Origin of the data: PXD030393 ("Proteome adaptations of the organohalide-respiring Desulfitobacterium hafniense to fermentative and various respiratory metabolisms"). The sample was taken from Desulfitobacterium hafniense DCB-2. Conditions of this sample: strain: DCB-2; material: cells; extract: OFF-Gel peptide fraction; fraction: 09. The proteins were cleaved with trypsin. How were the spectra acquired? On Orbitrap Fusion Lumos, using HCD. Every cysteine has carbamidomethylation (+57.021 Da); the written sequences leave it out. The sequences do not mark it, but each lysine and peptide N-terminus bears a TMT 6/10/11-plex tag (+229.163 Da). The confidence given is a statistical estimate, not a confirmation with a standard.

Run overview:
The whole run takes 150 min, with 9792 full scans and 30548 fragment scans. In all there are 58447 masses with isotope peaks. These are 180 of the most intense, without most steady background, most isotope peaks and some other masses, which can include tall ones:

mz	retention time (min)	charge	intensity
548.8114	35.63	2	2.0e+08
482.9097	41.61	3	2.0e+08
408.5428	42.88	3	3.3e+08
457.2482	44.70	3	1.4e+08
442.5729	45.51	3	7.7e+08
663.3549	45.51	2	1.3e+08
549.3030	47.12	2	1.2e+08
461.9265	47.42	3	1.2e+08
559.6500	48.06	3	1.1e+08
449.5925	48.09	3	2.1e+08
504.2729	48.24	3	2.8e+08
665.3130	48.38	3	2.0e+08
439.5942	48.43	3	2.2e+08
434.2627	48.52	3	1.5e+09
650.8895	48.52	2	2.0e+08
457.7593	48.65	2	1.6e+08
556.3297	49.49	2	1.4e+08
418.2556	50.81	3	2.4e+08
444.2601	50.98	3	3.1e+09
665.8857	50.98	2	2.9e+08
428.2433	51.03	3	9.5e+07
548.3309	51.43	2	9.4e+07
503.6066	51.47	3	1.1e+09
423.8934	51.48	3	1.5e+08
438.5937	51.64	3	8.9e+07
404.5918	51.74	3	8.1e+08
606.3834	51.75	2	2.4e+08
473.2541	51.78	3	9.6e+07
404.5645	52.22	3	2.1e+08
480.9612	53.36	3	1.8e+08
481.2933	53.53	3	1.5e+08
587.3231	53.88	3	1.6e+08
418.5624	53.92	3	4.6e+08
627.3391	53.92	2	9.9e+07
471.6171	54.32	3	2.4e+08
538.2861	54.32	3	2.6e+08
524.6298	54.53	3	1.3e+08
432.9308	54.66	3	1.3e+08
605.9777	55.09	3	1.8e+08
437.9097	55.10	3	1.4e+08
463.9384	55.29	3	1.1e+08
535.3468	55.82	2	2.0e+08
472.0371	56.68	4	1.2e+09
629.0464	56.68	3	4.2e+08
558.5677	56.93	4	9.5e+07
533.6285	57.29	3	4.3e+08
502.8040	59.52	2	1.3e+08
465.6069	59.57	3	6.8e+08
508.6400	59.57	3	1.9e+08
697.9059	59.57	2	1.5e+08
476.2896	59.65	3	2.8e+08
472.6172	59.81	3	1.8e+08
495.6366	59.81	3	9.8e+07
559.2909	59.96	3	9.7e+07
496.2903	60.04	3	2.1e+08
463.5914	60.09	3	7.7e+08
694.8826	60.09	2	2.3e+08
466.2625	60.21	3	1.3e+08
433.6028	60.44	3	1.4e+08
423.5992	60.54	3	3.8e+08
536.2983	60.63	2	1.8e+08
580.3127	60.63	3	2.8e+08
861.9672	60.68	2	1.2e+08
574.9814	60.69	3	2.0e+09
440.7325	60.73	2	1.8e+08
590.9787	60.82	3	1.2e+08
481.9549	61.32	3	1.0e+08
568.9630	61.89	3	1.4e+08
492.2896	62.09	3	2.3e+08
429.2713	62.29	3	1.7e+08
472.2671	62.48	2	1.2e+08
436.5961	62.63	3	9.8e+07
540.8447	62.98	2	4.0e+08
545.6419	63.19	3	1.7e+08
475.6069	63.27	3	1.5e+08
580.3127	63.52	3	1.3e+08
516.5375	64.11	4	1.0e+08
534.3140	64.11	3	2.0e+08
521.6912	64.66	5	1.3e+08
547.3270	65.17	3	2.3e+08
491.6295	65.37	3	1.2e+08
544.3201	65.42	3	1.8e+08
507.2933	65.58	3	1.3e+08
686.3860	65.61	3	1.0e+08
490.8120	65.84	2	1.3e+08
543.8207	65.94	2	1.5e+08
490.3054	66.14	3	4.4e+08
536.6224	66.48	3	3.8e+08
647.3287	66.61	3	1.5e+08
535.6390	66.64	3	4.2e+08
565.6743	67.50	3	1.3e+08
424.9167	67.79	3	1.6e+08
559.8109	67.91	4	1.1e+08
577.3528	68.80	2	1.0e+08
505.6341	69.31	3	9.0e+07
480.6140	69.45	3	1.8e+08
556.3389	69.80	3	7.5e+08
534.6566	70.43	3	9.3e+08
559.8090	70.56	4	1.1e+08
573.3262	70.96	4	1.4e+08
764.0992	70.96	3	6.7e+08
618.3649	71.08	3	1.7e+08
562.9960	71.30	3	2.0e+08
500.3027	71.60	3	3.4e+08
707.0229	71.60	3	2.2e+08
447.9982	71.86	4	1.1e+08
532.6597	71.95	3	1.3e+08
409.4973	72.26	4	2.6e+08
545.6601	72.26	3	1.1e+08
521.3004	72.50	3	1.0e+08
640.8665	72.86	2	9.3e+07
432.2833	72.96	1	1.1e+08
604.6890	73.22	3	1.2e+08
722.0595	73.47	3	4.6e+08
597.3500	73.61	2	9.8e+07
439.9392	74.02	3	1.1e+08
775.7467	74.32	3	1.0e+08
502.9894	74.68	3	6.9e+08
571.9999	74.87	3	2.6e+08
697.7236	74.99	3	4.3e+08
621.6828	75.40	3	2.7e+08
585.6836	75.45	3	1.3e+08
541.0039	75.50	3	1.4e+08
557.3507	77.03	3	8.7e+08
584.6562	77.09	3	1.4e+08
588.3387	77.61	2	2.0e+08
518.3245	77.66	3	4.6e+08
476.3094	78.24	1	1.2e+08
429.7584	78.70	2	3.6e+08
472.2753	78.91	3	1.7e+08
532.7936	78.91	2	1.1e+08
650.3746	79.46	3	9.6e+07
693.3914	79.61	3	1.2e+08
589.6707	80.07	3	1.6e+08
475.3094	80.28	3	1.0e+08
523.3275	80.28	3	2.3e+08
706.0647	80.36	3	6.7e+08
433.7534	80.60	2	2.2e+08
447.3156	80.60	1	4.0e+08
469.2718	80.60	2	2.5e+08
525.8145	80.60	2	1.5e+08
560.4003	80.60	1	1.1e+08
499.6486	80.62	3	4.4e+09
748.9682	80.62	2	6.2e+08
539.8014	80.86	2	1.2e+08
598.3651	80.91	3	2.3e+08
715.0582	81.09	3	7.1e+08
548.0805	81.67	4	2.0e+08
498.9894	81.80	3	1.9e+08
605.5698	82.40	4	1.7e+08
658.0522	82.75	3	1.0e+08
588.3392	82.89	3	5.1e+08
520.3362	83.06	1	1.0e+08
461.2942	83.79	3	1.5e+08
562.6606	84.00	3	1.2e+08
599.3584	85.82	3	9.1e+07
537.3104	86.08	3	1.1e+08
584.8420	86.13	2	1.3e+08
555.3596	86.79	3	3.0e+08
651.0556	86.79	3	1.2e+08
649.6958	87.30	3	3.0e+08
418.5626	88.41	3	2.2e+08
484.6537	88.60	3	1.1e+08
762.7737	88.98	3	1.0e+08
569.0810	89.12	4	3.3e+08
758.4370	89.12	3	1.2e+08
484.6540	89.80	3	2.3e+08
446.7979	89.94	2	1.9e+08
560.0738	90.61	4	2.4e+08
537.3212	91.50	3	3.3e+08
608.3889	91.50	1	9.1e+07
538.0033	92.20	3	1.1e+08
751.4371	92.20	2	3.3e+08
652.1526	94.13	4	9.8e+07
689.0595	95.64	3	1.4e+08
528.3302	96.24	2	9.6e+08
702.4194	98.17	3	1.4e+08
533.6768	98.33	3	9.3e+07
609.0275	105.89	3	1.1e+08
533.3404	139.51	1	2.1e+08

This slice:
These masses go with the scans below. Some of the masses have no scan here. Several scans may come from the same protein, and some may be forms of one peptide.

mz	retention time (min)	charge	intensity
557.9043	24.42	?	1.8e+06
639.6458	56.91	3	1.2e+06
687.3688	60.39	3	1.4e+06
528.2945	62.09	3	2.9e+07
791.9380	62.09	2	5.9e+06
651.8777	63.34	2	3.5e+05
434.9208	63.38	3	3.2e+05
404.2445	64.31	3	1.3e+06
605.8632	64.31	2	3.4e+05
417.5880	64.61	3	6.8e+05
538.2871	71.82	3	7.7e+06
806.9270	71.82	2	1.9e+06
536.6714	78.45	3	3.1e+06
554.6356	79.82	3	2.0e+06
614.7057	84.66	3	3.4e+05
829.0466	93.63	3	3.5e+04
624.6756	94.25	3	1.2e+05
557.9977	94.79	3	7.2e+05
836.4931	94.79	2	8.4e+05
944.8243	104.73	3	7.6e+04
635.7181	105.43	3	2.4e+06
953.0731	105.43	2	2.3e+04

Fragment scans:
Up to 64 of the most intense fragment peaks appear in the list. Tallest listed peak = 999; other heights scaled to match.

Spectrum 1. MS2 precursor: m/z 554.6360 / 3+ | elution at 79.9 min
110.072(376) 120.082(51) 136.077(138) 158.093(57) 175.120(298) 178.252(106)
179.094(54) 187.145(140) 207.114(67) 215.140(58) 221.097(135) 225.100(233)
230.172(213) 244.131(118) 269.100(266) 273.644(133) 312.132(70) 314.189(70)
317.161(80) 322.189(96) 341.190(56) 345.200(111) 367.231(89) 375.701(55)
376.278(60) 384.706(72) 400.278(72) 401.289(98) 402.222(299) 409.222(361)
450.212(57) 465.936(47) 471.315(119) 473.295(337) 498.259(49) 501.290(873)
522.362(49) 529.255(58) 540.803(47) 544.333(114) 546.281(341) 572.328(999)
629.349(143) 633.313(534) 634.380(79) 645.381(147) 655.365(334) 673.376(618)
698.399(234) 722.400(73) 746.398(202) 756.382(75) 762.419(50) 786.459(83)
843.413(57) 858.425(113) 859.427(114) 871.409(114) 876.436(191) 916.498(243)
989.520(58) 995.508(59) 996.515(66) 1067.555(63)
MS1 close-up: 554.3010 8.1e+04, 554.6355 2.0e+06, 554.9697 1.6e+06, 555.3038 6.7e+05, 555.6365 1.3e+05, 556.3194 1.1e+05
Best match: none found

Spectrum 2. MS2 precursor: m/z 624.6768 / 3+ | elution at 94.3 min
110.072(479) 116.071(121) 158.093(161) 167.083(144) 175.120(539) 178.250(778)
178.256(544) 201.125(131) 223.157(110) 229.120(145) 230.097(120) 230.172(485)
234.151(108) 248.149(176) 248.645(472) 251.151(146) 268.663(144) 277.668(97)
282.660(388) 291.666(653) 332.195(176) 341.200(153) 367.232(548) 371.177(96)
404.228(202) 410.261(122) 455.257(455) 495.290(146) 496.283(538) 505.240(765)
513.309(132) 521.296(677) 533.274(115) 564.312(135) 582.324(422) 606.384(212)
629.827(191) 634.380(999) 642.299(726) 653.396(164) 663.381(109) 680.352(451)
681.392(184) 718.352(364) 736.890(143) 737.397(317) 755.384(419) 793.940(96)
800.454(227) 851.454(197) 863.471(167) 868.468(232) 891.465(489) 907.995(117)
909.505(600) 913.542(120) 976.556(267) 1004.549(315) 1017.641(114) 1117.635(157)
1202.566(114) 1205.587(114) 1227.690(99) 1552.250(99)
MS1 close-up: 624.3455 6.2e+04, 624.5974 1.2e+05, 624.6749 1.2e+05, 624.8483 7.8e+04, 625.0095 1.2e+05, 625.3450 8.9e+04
Best match: YQLPCLILHGTGDR
Confidence: 99%
Annotation: 175.120 = y1; 505.240 = y5; 642.299 = y6; 755.384 = y7; 868.468 = y8; 521.296 = b2; 634.380 = b3; 891.465 = b5; 1004.549 = b6; 1117.635 = b7; 158.093 = y1-NH3; 606.384 = a3; 863.471 = a5; 976.556 = a6; 371.177 = int(LPC); 110.072 = imm(H); 230.172 = cleaved tag

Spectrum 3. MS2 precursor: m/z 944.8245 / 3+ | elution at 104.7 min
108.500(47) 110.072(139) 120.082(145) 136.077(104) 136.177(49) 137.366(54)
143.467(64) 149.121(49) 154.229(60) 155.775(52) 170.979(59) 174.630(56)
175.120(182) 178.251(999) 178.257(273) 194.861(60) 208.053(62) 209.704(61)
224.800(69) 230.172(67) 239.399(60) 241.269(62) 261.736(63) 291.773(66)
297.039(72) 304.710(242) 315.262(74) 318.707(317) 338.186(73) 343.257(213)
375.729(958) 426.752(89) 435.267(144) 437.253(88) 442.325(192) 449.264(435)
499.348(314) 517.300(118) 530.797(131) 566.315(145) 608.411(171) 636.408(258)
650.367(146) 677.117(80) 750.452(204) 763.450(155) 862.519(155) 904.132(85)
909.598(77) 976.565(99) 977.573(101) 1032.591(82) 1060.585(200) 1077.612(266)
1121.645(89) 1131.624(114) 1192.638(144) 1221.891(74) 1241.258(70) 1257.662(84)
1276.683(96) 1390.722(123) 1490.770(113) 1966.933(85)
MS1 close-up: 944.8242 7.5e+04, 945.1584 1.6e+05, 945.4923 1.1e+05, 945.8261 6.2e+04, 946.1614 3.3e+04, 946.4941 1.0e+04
Best match: LVGHNFYAFTNM(ox)DTNVINVVYR
Confidence: 99%
Annotation: 175.120 = y1; 338.186 = y2; 437.253 = y3; 650.367 = y5; 763.450 = y6; 862.519 = y7; 976.565 = y8; 1077.612 = y9; 1192.638 = y10; 343.257 = b1; 442.325 = b2; 499.348 = b3; 636.408 = b4; 318.707 = b4^2+; 750.452 = b5; 375.729 = b5^2+; 449.264 = b6^2+; 1060.585 = b7; 530.797 = b7^2+; 1131.624 = b8; 566.315 = b8^2+; 1490.770 = y13-CH4SO; 315.262 = a1; 608.411 = a4; 1032.591 = a7; 110.072 = imm(H); 120.082 = imm(F); 136.077 = imm(Y); 230.172 = cleaved tag; 977.573 = y8 isotope

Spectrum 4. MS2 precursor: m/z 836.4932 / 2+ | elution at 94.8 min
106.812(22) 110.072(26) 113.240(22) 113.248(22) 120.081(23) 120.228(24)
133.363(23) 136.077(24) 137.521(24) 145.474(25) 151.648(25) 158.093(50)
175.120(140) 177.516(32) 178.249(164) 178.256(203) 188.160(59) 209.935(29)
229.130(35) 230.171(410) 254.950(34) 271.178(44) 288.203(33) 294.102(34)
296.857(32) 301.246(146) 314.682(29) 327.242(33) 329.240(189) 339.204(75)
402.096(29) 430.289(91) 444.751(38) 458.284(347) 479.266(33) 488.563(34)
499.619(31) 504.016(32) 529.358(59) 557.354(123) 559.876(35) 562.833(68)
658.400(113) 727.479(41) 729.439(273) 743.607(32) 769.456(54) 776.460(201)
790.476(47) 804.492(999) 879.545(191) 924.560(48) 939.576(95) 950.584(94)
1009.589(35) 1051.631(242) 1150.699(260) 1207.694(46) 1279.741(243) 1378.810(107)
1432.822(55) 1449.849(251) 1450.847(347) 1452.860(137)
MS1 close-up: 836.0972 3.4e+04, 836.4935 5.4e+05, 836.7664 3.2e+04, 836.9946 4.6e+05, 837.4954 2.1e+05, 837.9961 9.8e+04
Best match: VEVTAPLQGM(ox)ILR
Confidence: 99%
Annotation: 175.120 = y1; 288.203 = y2; 329.240 = b1; 458.284 = b2; 557.354 = b3; 658.400 = b4; 729.439 = b5; 939.576 = b7; 158.093 = y1-NH3; 271.178 = y2-NH3; 879.545 = y8-CH4SO; 950.584 = y9-CH4SO; 1051.631 = y10-CH4SO; 1150.699 = y11-CH4SO; 1279.741 = y12-CH4SO; 1207.694 = b10-CH4SO; 301.246 = a1; 430.289 = a2; 529.358 = a3; 804.492 = prec-CH4SO^2+; 339.204 = int(PLQ); 230.171 = cleaved tag

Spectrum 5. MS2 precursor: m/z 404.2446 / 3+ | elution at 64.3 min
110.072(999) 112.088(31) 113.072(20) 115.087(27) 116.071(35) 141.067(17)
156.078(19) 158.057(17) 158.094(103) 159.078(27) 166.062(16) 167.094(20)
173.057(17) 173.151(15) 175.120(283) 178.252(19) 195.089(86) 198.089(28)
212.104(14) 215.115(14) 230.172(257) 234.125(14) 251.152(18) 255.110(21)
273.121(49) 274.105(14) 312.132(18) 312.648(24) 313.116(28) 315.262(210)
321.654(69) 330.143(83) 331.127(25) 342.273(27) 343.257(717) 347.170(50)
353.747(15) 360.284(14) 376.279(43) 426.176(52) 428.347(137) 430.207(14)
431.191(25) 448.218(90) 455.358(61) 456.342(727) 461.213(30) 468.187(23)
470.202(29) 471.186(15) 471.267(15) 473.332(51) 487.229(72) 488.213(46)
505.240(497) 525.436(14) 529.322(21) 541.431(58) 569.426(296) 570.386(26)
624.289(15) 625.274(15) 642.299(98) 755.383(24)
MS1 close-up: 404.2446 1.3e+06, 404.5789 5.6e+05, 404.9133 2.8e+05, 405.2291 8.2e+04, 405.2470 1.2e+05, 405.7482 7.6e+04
Relative to scan 2, the neutral mass is about 661.30 Da lighter. Shared peaks include that scan's y1, y5, y6 and y7. Shifted by that mass: scan 2's b6 to 343.257 (b1 here), b7 to 456.342 (b2 here).
Best match: LILHGTGDR
Confidence: 99%
Annotation: 175.120 = y1; 347.170 = y3; 448.218 = y4; 505.240 = y5; 642.299 = y6; 321.654 = y6^2+; 755.383 = y7; 343.257 = b1; 456.342 = b2; 569.426 = b3; 353.747 = b4^2+; 158.094 = y1-NH3; 273.121 = y2-NH3; 330.143 = y3-NH3; 430.207 = y4-H2O; 431.191 = y4-NH3; 487.229 = y5-H2O; 488.213 = y5-NH3; 624.289 = y6-H2O; 625.274 = y6-NH3; 312.648 = y6-H2O^2+; 315.262 = a1; 428.347 = a2; 541.431 = a3; 141.067 = int(GT-H2O); 159.078 = int(GT); 167.094 = int(HG-CO); 173.057 = int(GD); 195.089 = int(HG); 251.152 = int(LH); 274.105 = int(TGD); 331.127 = int(GTGD); 110.072 = imm(H); 112.088 = imm(R-NH3); 230.172 = cleaved tag

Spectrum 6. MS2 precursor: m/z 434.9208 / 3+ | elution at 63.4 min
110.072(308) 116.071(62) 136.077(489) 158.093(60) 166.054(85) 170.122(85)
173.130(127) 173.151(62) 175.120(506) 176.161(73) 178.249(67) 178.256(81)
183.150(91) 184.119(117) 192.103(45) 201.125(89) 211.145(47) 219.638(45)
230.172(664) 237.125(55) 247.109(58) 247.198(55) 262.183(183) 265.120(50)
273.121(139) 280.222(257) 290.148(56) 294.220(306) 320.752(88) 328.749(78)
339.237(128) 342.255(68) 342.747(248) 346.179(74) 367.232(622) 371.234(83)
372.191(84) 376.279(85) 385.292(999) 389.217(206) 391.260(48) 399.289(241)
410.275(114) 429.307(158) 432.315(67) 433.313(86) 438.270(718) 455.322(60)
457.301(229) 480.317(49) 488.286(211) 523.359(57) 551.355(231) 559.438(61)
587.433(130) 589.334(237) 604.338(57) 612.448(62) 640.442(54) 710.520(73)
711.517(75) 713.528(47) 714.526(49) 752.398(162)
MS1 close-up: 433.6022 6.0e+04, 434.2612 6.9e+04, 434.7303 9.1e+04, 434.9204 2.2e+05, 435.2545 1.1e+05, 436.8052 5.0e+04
Best match: HAIYTVVDR
Confidence: 99%
Annotation: 175.120 = y1; 290.148 = y2; 389.217 = y3; 488.286 = y4; 589.334 = y5; 752.398 = y6; 367.232 = b1; 184.119 = b1^2+; 438.270 = b2; 219.638 = b2^2+; 551.355 = b3; 158.093 = y1-NH3; 273.121 = y2-NH3; 372.191 = y3-NH3; 339.237 = a1; 410.275 = a2; 523.359 = a3; 173.130 = int(TV-CO); 201.125 = int(TV); 237.125 = int(YT-CO); 247.109 = int(YT-H2O); 265.120 = int(YT); 110.072 = imm(H); 136.077 = imm(Y); 230.172 = cleaved tag

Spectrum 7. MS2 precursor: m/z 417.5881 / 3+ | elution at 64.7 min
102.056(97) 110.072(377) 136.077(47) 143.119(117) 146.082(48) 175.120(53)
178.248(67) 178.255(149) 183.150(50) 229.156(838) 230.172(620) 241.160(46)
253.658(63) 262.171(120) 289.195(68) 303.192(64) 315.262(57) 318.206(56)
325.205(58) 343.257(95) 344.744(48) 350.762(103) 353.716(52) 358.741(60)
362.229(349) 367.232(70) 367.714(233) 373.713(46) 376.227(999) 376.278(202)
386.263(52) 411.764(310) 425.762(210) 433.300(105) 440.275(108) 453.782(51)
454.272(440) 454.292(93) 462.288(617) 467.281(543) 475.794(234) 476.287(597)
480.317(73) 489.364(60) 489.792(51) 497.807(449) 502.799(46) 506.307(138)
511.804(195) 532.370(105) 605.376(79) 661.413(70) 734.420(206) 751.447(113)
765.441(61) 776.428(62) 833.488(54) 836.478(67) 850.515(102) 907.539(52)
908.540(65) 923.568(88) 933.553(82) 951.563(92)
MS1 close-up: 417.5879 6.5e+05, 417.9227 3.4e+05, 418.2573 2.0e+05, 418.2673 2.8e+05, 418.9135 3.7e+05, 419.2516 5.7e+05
Best match: HRVEVTAPL
Confidence: 98%
Annotation: 229.156 = y2; 367.232 = b1; 262.171 = b2^2+; 751.447 = b4; 376.227 = b4^2+; 850.515 = b5; 425.762 = b5^2+; 951.563 = b6; 476.287 = b6^2+; 511.804 = b7^2+; 506.307 = b2-NH3; 253.658 = b2-NH3^2+; 605.376 = b3-NH3; 303.192 = b3-NH3^2+; 734.420 = b4-NH3; 367.714 = b4-NH3^2+; 833.488 = b5-NH3; 933.553 = b6-H2O; 467.281 = b6-H2O^2+; 502.799 = b7-H2O^2+; 923.568 = a6; 102.056 = imm(E); 110.072 = imm(H); 230.172 = cleaved tag

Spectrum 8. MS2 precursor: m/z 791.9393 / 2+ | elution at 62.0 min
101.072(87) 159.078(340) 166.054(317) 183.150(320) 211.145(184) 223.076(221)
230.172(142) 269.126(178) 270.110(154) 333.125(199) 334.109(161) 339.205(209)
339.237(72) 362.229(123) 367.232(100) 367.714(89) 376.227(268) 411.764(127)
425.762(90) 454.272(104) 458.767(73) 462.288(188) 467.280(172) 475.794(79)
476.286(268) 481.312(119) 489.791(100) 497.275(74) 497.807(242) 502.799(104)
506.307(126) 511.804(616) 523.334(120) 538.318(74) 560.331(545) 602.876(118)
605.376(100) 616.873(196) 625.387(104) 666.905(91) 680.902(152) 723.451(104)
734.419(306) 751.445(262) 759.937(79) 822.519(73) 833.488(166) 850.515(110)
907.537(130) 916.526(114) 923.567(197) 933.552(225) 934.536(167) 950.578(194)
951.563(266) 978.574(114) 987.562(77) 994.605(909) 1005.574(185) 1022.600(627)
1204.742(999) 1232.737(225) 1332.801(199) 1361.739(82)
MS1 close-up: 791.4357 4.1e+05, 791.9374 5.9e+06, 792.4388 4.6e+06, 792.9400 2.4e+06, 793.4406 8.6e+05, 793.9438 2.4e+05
Against scan 7, the neutral mass is about 332.12 Da heavier. Shared peaks include scan 7's b1, b4, b5, b6, b6^2+ and b7^2+.
Best match: HRVEVTAPLQGM(ox)
Confidence: 99%
Annotation: 166.054 = y1; 223.076 = y2; 367.232 = b1; 523.334 = b2; 751.445 = b4; 850.515 = b5; 951.563 = b6; 476.286 = b6^2+; 1022.600 = b7; 511.804 = b7^2+; 560.331 = b8^2+; 1232.737 = b9; 616.873 = b9^2+; 680.902 = b10^2+; 159.078 = y2-CH4SO; 333.125 = y3-H2O; 334.109 = y3-NH3; 497.275 = y5-CH4SO; 506.307 = b2-NH3; 605.376 = b3-NH3; 734.419 = b4-NH3; 833.488 = b5-NH3; 933.552 = b6-H2O; 934.536 = b6-NH3; 467.280 = b6-H2O^2+; 1005.574 = b7-NH3; 502.799 = b7-H2O^2+; 339.237 = a1; 723.451 = a4; 822.519 = a5; 923.567 = a6; 994.605 = a7; 1204.742 = a9; 759.937 = prec-CH4SO^2+; 183.150 = int(PL-CO); 211.145 = int(PL); 339.205 = int(PLQ); 101.072 = imm(Q); 230.172 = cleaved tag

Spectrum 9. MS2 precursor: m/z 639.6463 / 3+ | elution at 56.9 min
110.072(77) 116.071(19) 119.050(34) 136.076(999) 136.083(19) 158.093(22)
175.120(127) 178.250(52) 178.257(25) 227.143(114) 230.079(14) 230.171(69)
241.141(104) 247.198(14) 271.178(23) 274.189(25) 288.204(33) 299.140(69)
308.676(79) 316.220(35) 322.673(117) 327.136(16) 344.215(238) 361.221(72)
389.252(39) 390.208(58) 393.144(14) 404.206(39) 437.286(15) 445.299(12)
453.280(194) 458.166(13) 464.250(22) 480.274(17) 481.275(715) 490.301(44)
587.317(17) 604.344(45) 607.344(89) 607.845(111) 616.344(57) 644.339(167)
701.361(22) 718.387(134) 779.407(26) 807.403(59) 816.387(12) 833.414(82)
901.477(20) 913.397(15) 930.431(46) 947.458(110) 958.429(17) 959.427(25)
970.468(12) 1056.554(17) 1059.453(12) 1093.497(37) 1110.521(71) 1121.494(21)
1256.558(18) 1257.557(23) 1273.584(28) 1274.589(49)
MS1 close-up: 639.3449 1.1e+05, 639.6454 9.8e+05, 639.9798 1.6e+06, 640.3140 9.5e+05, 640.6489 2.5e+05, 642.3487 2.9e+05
Best match: NHYYYNDNNTTIR
Confidence: 99%
Annotation: 175.120 = y1; 288.204 = y2; 389.252 = y3; 490.301 = y4; 604.344 = y5; 718.387 = y6; 833.414 = y7; 947.458 = y8; 1110.521 = y9; 1273.584 = y10; 344.215 = b1; 481.275 = b2; 241.141 = b2^2+; 644.339 = b3; 322.673 = b3^2+; 807.403 = b4; 404.206 = b4^2+; 970.468 = b5; 158.093 = y1-NH3; 271.178 = y2-NH3; 587.317 = y5-NH3; 701.361 = y6-NH3; 816.387 = y7-NH3; 930.431 = y8-NH3; 1093.497 = y9-NH3; 1256.558 = y10-NH3; 464.250 = b2-NH3; 316.220 = a1; 453.280 = a2; 616.344 = a3; 779.407 = a4; 230.079 = int(ND); 299.140 = int(YY-CO); 327.136 = int(YY); 393.144 = int(YND); 458.166 = int(NDNN); 110.072 = imm(H); 136.076 = imm(Y); 230.171 = cleaved tag; 1257.557 = y10-NH3 isotope

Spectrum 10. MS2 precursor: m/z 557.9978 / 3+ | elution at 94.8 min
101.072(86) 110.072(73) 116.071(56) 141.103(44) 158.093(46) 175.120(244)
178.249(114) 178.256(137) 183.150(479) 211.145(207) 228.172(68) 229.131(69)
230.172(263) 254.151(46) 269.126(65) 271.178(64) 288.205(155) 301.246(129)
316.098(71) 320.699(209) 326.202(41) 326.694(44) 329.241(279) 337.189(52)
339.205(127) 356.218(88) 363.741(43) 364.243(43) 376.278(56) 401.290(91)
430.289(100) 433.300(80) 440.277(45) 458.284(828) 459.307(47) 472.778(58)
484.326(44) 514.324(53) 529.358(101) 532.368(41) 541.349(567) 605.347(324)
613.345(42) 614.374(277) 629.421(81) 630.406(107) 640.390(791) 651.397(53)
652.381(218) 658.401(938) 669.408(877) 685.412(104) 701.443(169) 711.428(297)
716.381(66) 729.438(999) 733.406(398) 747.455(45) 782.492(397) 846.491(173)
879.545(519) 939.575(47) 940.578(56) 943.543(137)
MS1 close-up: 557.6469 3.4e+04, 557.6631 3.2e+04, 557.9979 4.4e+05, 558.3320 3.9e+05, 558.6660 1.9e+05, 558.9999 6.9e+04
The same neutral mass as scan 4, in a different charge state and at about the same time. Shared peaks include that scan's b1, b2, b4, b5, b7, y1 and y2.
Best match: VEVTAPLQGM(ox)ILR
Confidence: 99%
Annotation: 175.120 = y1; 288.205 = y2; 401.290 = y3; 605.347 = y5; 733.406 = y6; 846.491 = y7; 943.543 = y8; 329.241 = b1; 458.284 = b2; 658.401 = b4; 729.438 = b5; 939.575 = b7; 158.093 = y1-NH3; 271.178 = y2-NH3; 484.326 = y4-CH4SO; 541.349 = y5-CH4SO; 669.408 = y6-CH4SO; 716.381 = y6-NH3; 782.492 = y7-CH4SO; 879.545 = y8-CH4SO; 440.277 = b2-H2O; 640.390 = b4-H2O; 711.428 = b5-H2O; 301.246 = a1; 430.289 = a2; 529.358 = a3; 630.406 = a4; 701.443 = a5; 183.150 = int(PL-CO); 211.145 = int(PL); 339.205 = int(PLQ); 101.072 = imm(Q); 230.172 = cleaved tag; 940.578 = b7 isotope

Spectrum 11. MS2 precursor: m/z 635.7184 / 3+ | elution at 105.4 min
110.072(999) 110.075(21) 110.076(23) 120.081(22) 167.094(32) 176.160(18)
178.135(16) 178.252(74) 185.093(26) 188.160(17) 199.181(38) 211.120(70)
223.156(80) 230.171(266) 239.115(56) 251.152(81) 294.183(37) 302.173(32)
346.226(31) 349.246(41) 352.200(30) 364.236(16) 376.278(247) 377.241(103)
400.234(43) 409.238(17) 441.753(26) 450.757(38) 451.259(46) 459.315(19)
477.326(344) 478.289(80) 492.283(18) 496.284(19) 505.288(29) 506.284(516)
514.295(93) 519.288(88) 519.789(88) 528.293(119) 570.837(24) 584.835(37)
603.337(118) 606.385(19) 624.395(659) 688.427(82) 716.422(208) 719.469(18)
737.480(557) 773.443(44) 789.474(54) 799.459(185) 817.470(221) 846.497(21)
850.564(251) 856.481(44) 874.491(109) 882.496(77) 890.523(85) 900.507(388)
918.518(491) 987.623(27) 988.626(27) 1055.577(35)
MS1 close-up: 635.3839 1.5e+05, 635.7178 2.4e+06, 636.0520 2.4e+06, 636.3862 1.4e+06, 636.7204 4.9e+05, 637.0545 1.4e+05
Best match: FEPLTTHLIFTK
Confidence: 99%
Annotation: 376.278 = y1; 477.326 = y2; 624.395 = y3; 737.480 = y4; 850.564 = y5; 987.623 = y6; 377.241 = b1; 506.284 = b2; 603.337 = b3; 716.422 = b4; 817.470 = b5; 918.518 = b6; 1055.577 = b7; 528.293 = b7^2+; 584.835 = b8^2+; 459.315 = y2-H2O; 606.385 = y3-H2O; 719.469 = y4-H2O; 799.459 = b5-H2O; 900.507 = b6-H2O; 519.288 = b7-H2O^2+; 349.246 = a1; 478.289 = a2; 688.427 = a4; 789.474 = a5; 890.523 = a6; 211.120 = int(TH-CO); 223.156 = int(HL-CO); 239.115 = int(TH); 251.152 = int(HL); 352.200 = int(THL); 364.236 = int(HLI); 110.072 = imm(H); 120.081 = imm(F); 230.171 = cleaved tag; 519.789 = b7-H2O^2+ isotope; 988.626 = y6 isotope

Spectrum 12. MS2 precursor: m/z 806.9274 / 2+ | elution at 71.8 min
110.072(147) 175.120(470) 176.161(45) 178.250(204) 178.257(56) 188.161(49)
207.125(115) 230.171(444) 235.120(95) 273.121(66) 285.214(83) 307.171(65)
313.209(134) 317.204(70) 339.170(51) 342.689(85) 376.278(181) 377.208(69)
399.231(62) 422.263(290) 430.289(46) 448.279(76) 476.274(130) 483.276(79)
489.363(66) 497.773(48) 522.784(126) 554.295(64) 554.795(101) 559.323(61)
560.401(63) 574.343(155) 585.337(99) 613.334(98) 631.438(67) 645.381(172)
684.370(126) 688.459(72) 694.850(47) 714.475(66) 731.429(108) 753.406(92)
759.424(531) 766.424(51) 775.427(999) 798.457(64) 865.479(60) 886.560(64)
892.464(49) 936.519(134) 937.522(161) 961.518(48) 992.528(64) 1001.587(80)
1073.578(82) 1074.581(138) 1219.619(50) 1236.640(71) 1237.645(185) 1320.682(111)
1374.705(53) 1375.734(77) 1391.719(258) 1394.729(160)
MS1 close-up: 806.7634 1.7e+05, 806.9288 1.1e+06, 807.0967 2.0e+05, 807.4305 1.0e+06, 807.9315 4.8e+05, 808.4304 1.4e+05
Best match: M(ox)YHAIYTVVDR
Confidence: 85%
Also possible: another sequence or form (prob. 15%)
Annotation: 175.120 = y1; 865.479 = y7; 936.519 = y8; 1073.578 = y9; 1236.640 = y10; 377.208 = b1; 273.121 = y2-NH3; 1219.619 = y10-NH3; 476.274 = b2-CH4SO; 613.334 = b3-CH4SO; 684.370 = b4-CH4SO; 110.072 = imm(H); 230.171 = cleaved tag

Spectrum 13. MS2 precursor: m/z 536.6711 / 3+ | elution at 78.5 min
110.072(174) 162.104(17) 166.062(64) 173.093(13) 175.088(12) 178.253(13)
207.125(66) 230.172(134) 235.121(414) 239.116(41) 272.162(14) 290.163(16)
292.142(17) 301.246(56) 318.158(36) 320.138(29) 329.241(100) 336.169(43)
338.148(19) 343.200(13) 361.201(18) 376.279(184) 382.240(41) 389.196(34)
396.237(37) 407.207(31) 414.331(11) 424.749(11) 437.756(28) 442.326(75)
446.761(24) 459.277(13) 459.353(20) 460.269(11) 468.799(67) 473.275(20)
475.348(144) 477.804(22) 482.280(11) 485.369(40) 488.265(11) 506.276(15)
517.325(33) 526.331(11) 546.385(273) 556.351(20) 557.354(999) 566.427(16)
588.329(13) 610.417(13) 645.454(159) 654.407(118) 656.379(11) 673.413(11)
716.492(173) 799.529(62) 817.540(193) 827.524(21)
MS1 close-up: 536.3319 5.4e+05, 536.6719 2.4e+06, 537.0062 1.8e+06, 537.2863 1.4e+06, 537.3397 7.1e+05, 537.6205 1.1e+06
Best match: VLDPHTAVAVK
Confidence: 99%
Annotation: 376.279 = y1; 475.348 = y2; 546.385 = y3; 645.454 = y4; 716.492 = y5; 817.540 = y6; 477.804 = y7^2+; 526.331 = y8^2+; 329.241 = b1; 442.326 = b2; 557.354 = b3; 654.407 = b4; 396.237 = b5^2+; 446.761 = b6^2+; 482.280 = b7^2+; 799.529 = y6-H2O; 468.799 = y7-H2O^2+; 517.325 = y8-H2O^2+; 437.756 = b6-H2O^2+; 473.275 = b7-H2O^2+; 301.246 = a1; 414.331 = a2; 173.093 = int(TA); 207.125 = int(PH-CO); 235.121 = int(PH); 239.116 = int(HT); 272.162 = int(TAV); 318.158 = int(PHT-H2O); 336.169 = int(PHT); 343.200 = int(TAVA); 407.207 = int(PHTA); 506.276 = int(PHTAV); 110.072 = imm(H); 230.172 = cleaved tag

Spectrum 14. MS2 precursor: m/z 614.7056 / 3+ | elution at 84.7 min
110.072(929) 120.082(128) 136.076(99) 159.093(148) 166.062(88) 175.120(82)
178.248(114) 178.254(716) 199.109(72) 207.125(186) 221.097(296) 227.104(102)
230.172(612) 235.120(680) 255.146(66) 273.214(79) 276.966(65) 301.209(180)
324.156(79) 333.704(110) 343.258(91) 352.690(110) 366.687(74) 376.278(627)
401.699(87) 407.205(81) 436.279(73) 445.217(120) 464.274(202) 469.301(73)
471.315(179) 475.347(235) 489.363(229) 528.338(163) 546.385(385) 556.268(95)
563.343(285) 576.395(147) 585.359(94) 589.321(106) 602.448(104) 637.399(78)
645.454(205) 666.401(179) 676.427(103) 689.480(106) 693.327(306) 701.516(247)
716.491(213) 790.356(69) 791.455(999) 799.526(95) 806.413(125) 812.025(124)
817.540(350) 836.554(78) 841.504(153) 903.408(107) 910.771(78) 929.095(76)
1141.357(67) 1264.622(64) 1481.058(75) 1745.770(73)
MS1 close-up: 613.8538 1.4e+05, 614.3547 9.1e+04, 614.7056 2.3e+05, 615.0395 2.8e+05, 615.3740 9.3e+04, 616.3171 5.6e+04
Compared with scan 13, the neutral mass is about 234.10 Da heavier. Recurring here: that scan's y1, y2, y3, y4, y5 and y6. Shifted by that mass: scan 13's b1 to 563.343 (b3 here), b2 to 676.427 (b4 here), b3 to 791.455 (b5 here).
Best match: AYVLDPHTAVAVK
Confidence: 99%
Annotation: 376.278 = y1; 475.347 = y2; 546.385 = y3; 645.454 = y4; 716.491 = y5; 817.540 = y6; 301.209 = b1; 464.274 = b2; 563.343 = b3; 676.427 = b4; 791.455 = b5; 799.526 = y6-H2O; 273.214 = a1; 436.279 = a2; 207.125 = int(PH-CO); 235.120 = int(PH); 407.205 = int(PHTA); 110.072 = imm(H); 136.076 = imm(Y); 230.172 = cleaved tag

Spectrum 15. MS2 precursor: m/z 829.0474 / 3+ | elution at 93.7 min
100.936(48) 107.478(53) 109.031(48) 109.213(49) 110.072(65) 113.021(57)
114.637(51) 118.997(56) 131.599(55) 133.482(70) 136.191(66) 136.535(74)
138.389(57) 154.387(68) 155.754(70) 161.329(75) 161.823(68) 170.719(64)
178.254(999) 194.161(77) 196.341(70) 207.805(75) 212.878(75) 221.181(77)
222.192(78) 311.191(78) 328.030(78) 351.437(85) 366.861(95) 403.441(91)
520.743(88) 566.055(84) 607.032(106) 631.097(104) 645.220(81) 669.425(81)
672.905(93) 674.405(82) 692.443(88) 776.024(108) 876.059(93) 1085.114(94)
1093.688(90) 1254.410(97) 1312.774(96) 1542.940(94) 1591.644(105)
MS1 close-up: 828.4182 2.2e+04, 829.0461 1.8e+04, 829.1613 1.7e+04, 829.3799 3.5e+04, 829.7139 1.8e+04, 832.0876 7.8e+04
Best match: unassigned

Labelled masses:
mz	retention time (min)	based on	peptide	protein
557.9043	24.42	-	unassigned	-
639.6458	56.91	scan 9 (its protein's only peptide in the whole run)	NHYYYNDNNTTIR	Uncharacterized protein (B8FYM3) (rests on one peptide)
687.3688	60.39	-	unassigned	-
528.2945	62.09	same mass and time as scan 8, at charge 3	HRVEVTAPLQGM(ox)	hpf
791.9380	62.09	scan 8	HRVEVTAPLQGM(ox)	hpf
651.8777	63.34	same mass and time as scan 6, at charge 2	HAIYTVVDR	Nitrogen regulatory protein P-II (B8G0Y8)
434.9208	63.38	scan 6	HAIYTVVDR	Nitrogen regulatory protein P-II (B8G0Y8)
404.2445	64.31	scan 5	LILHGTGDR	Acylglycerol lipase (B8G1R8)
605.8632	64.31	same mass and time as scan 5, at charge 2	LILHGTGDR	Acylglycerol lipase (B8G1R8)
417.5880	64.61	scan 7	HRVEVTAPL	hpf
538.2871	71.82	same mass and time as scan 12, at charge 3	M(ox)YHAIYTVVDR	Nitrogen regulatory protein P-II (B8G0Y8)
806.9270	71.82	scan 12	M(ox)YHAIYTVVDR	Nitrogen regulatory protein P-II (B8G0Y8)
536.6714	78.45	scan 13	VLDPHTAVAVK	Threonine synthase (B8G015)
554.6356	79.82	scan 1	unassigned	-
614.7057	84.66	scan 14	AYVLDPHTAVAVK	Threonine synthase (B8G015)
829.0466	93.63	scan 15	unassigned	-
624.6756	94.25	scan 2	YQLPCLILHGTGDR	Acylglycerol lipase (B8G1R8)
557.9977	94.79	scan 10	VEVTAPLQGM(ox)ILR	hpf
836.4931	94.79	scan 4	VEVTAPLQGM(ox)ILR	hpf
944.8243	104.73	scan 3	LVGHNFYAFTNM(ox)DTNVINVVYR	hpf
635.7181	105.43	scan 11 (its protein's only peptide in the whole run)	FEPLTTHLIFTK	Flagellar biosynthesis protein FlhF (B8FTQ0) (rests on one peptide)
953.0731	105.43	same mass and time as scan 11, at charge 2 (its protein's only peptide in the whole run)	FEPLTTHLIFTK	Flagellar biosynthesis protein FlhF (B8FTQ0) (rests on one peptide)

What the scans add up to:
- Scans 2 and 5: 2 peptides of Acylglycerol lipase (Dhaf_0374, B8G1R8). These scans cover residues 211-224 of its 279 residues.
- Scans 3, 4, 7, 8 and 10: 4 peptides of Ribosome hibernation promoting factor (hpf, B8FYZ1). These scans cover residues 48-62 and 141-162 of its 175 residues.
- Scans 6 and 12: 2 peptides of Nitrogen regulatory protein P-II (Dhaf_1144, B8G0Y8). These scans cover residues 122-132 of its 221 residues.
- Scans 13 and 14: 2 peptides of Threonine synthase (Dhaf_3053, B8G015). These scans cover residues 389-401 of its 494 residues.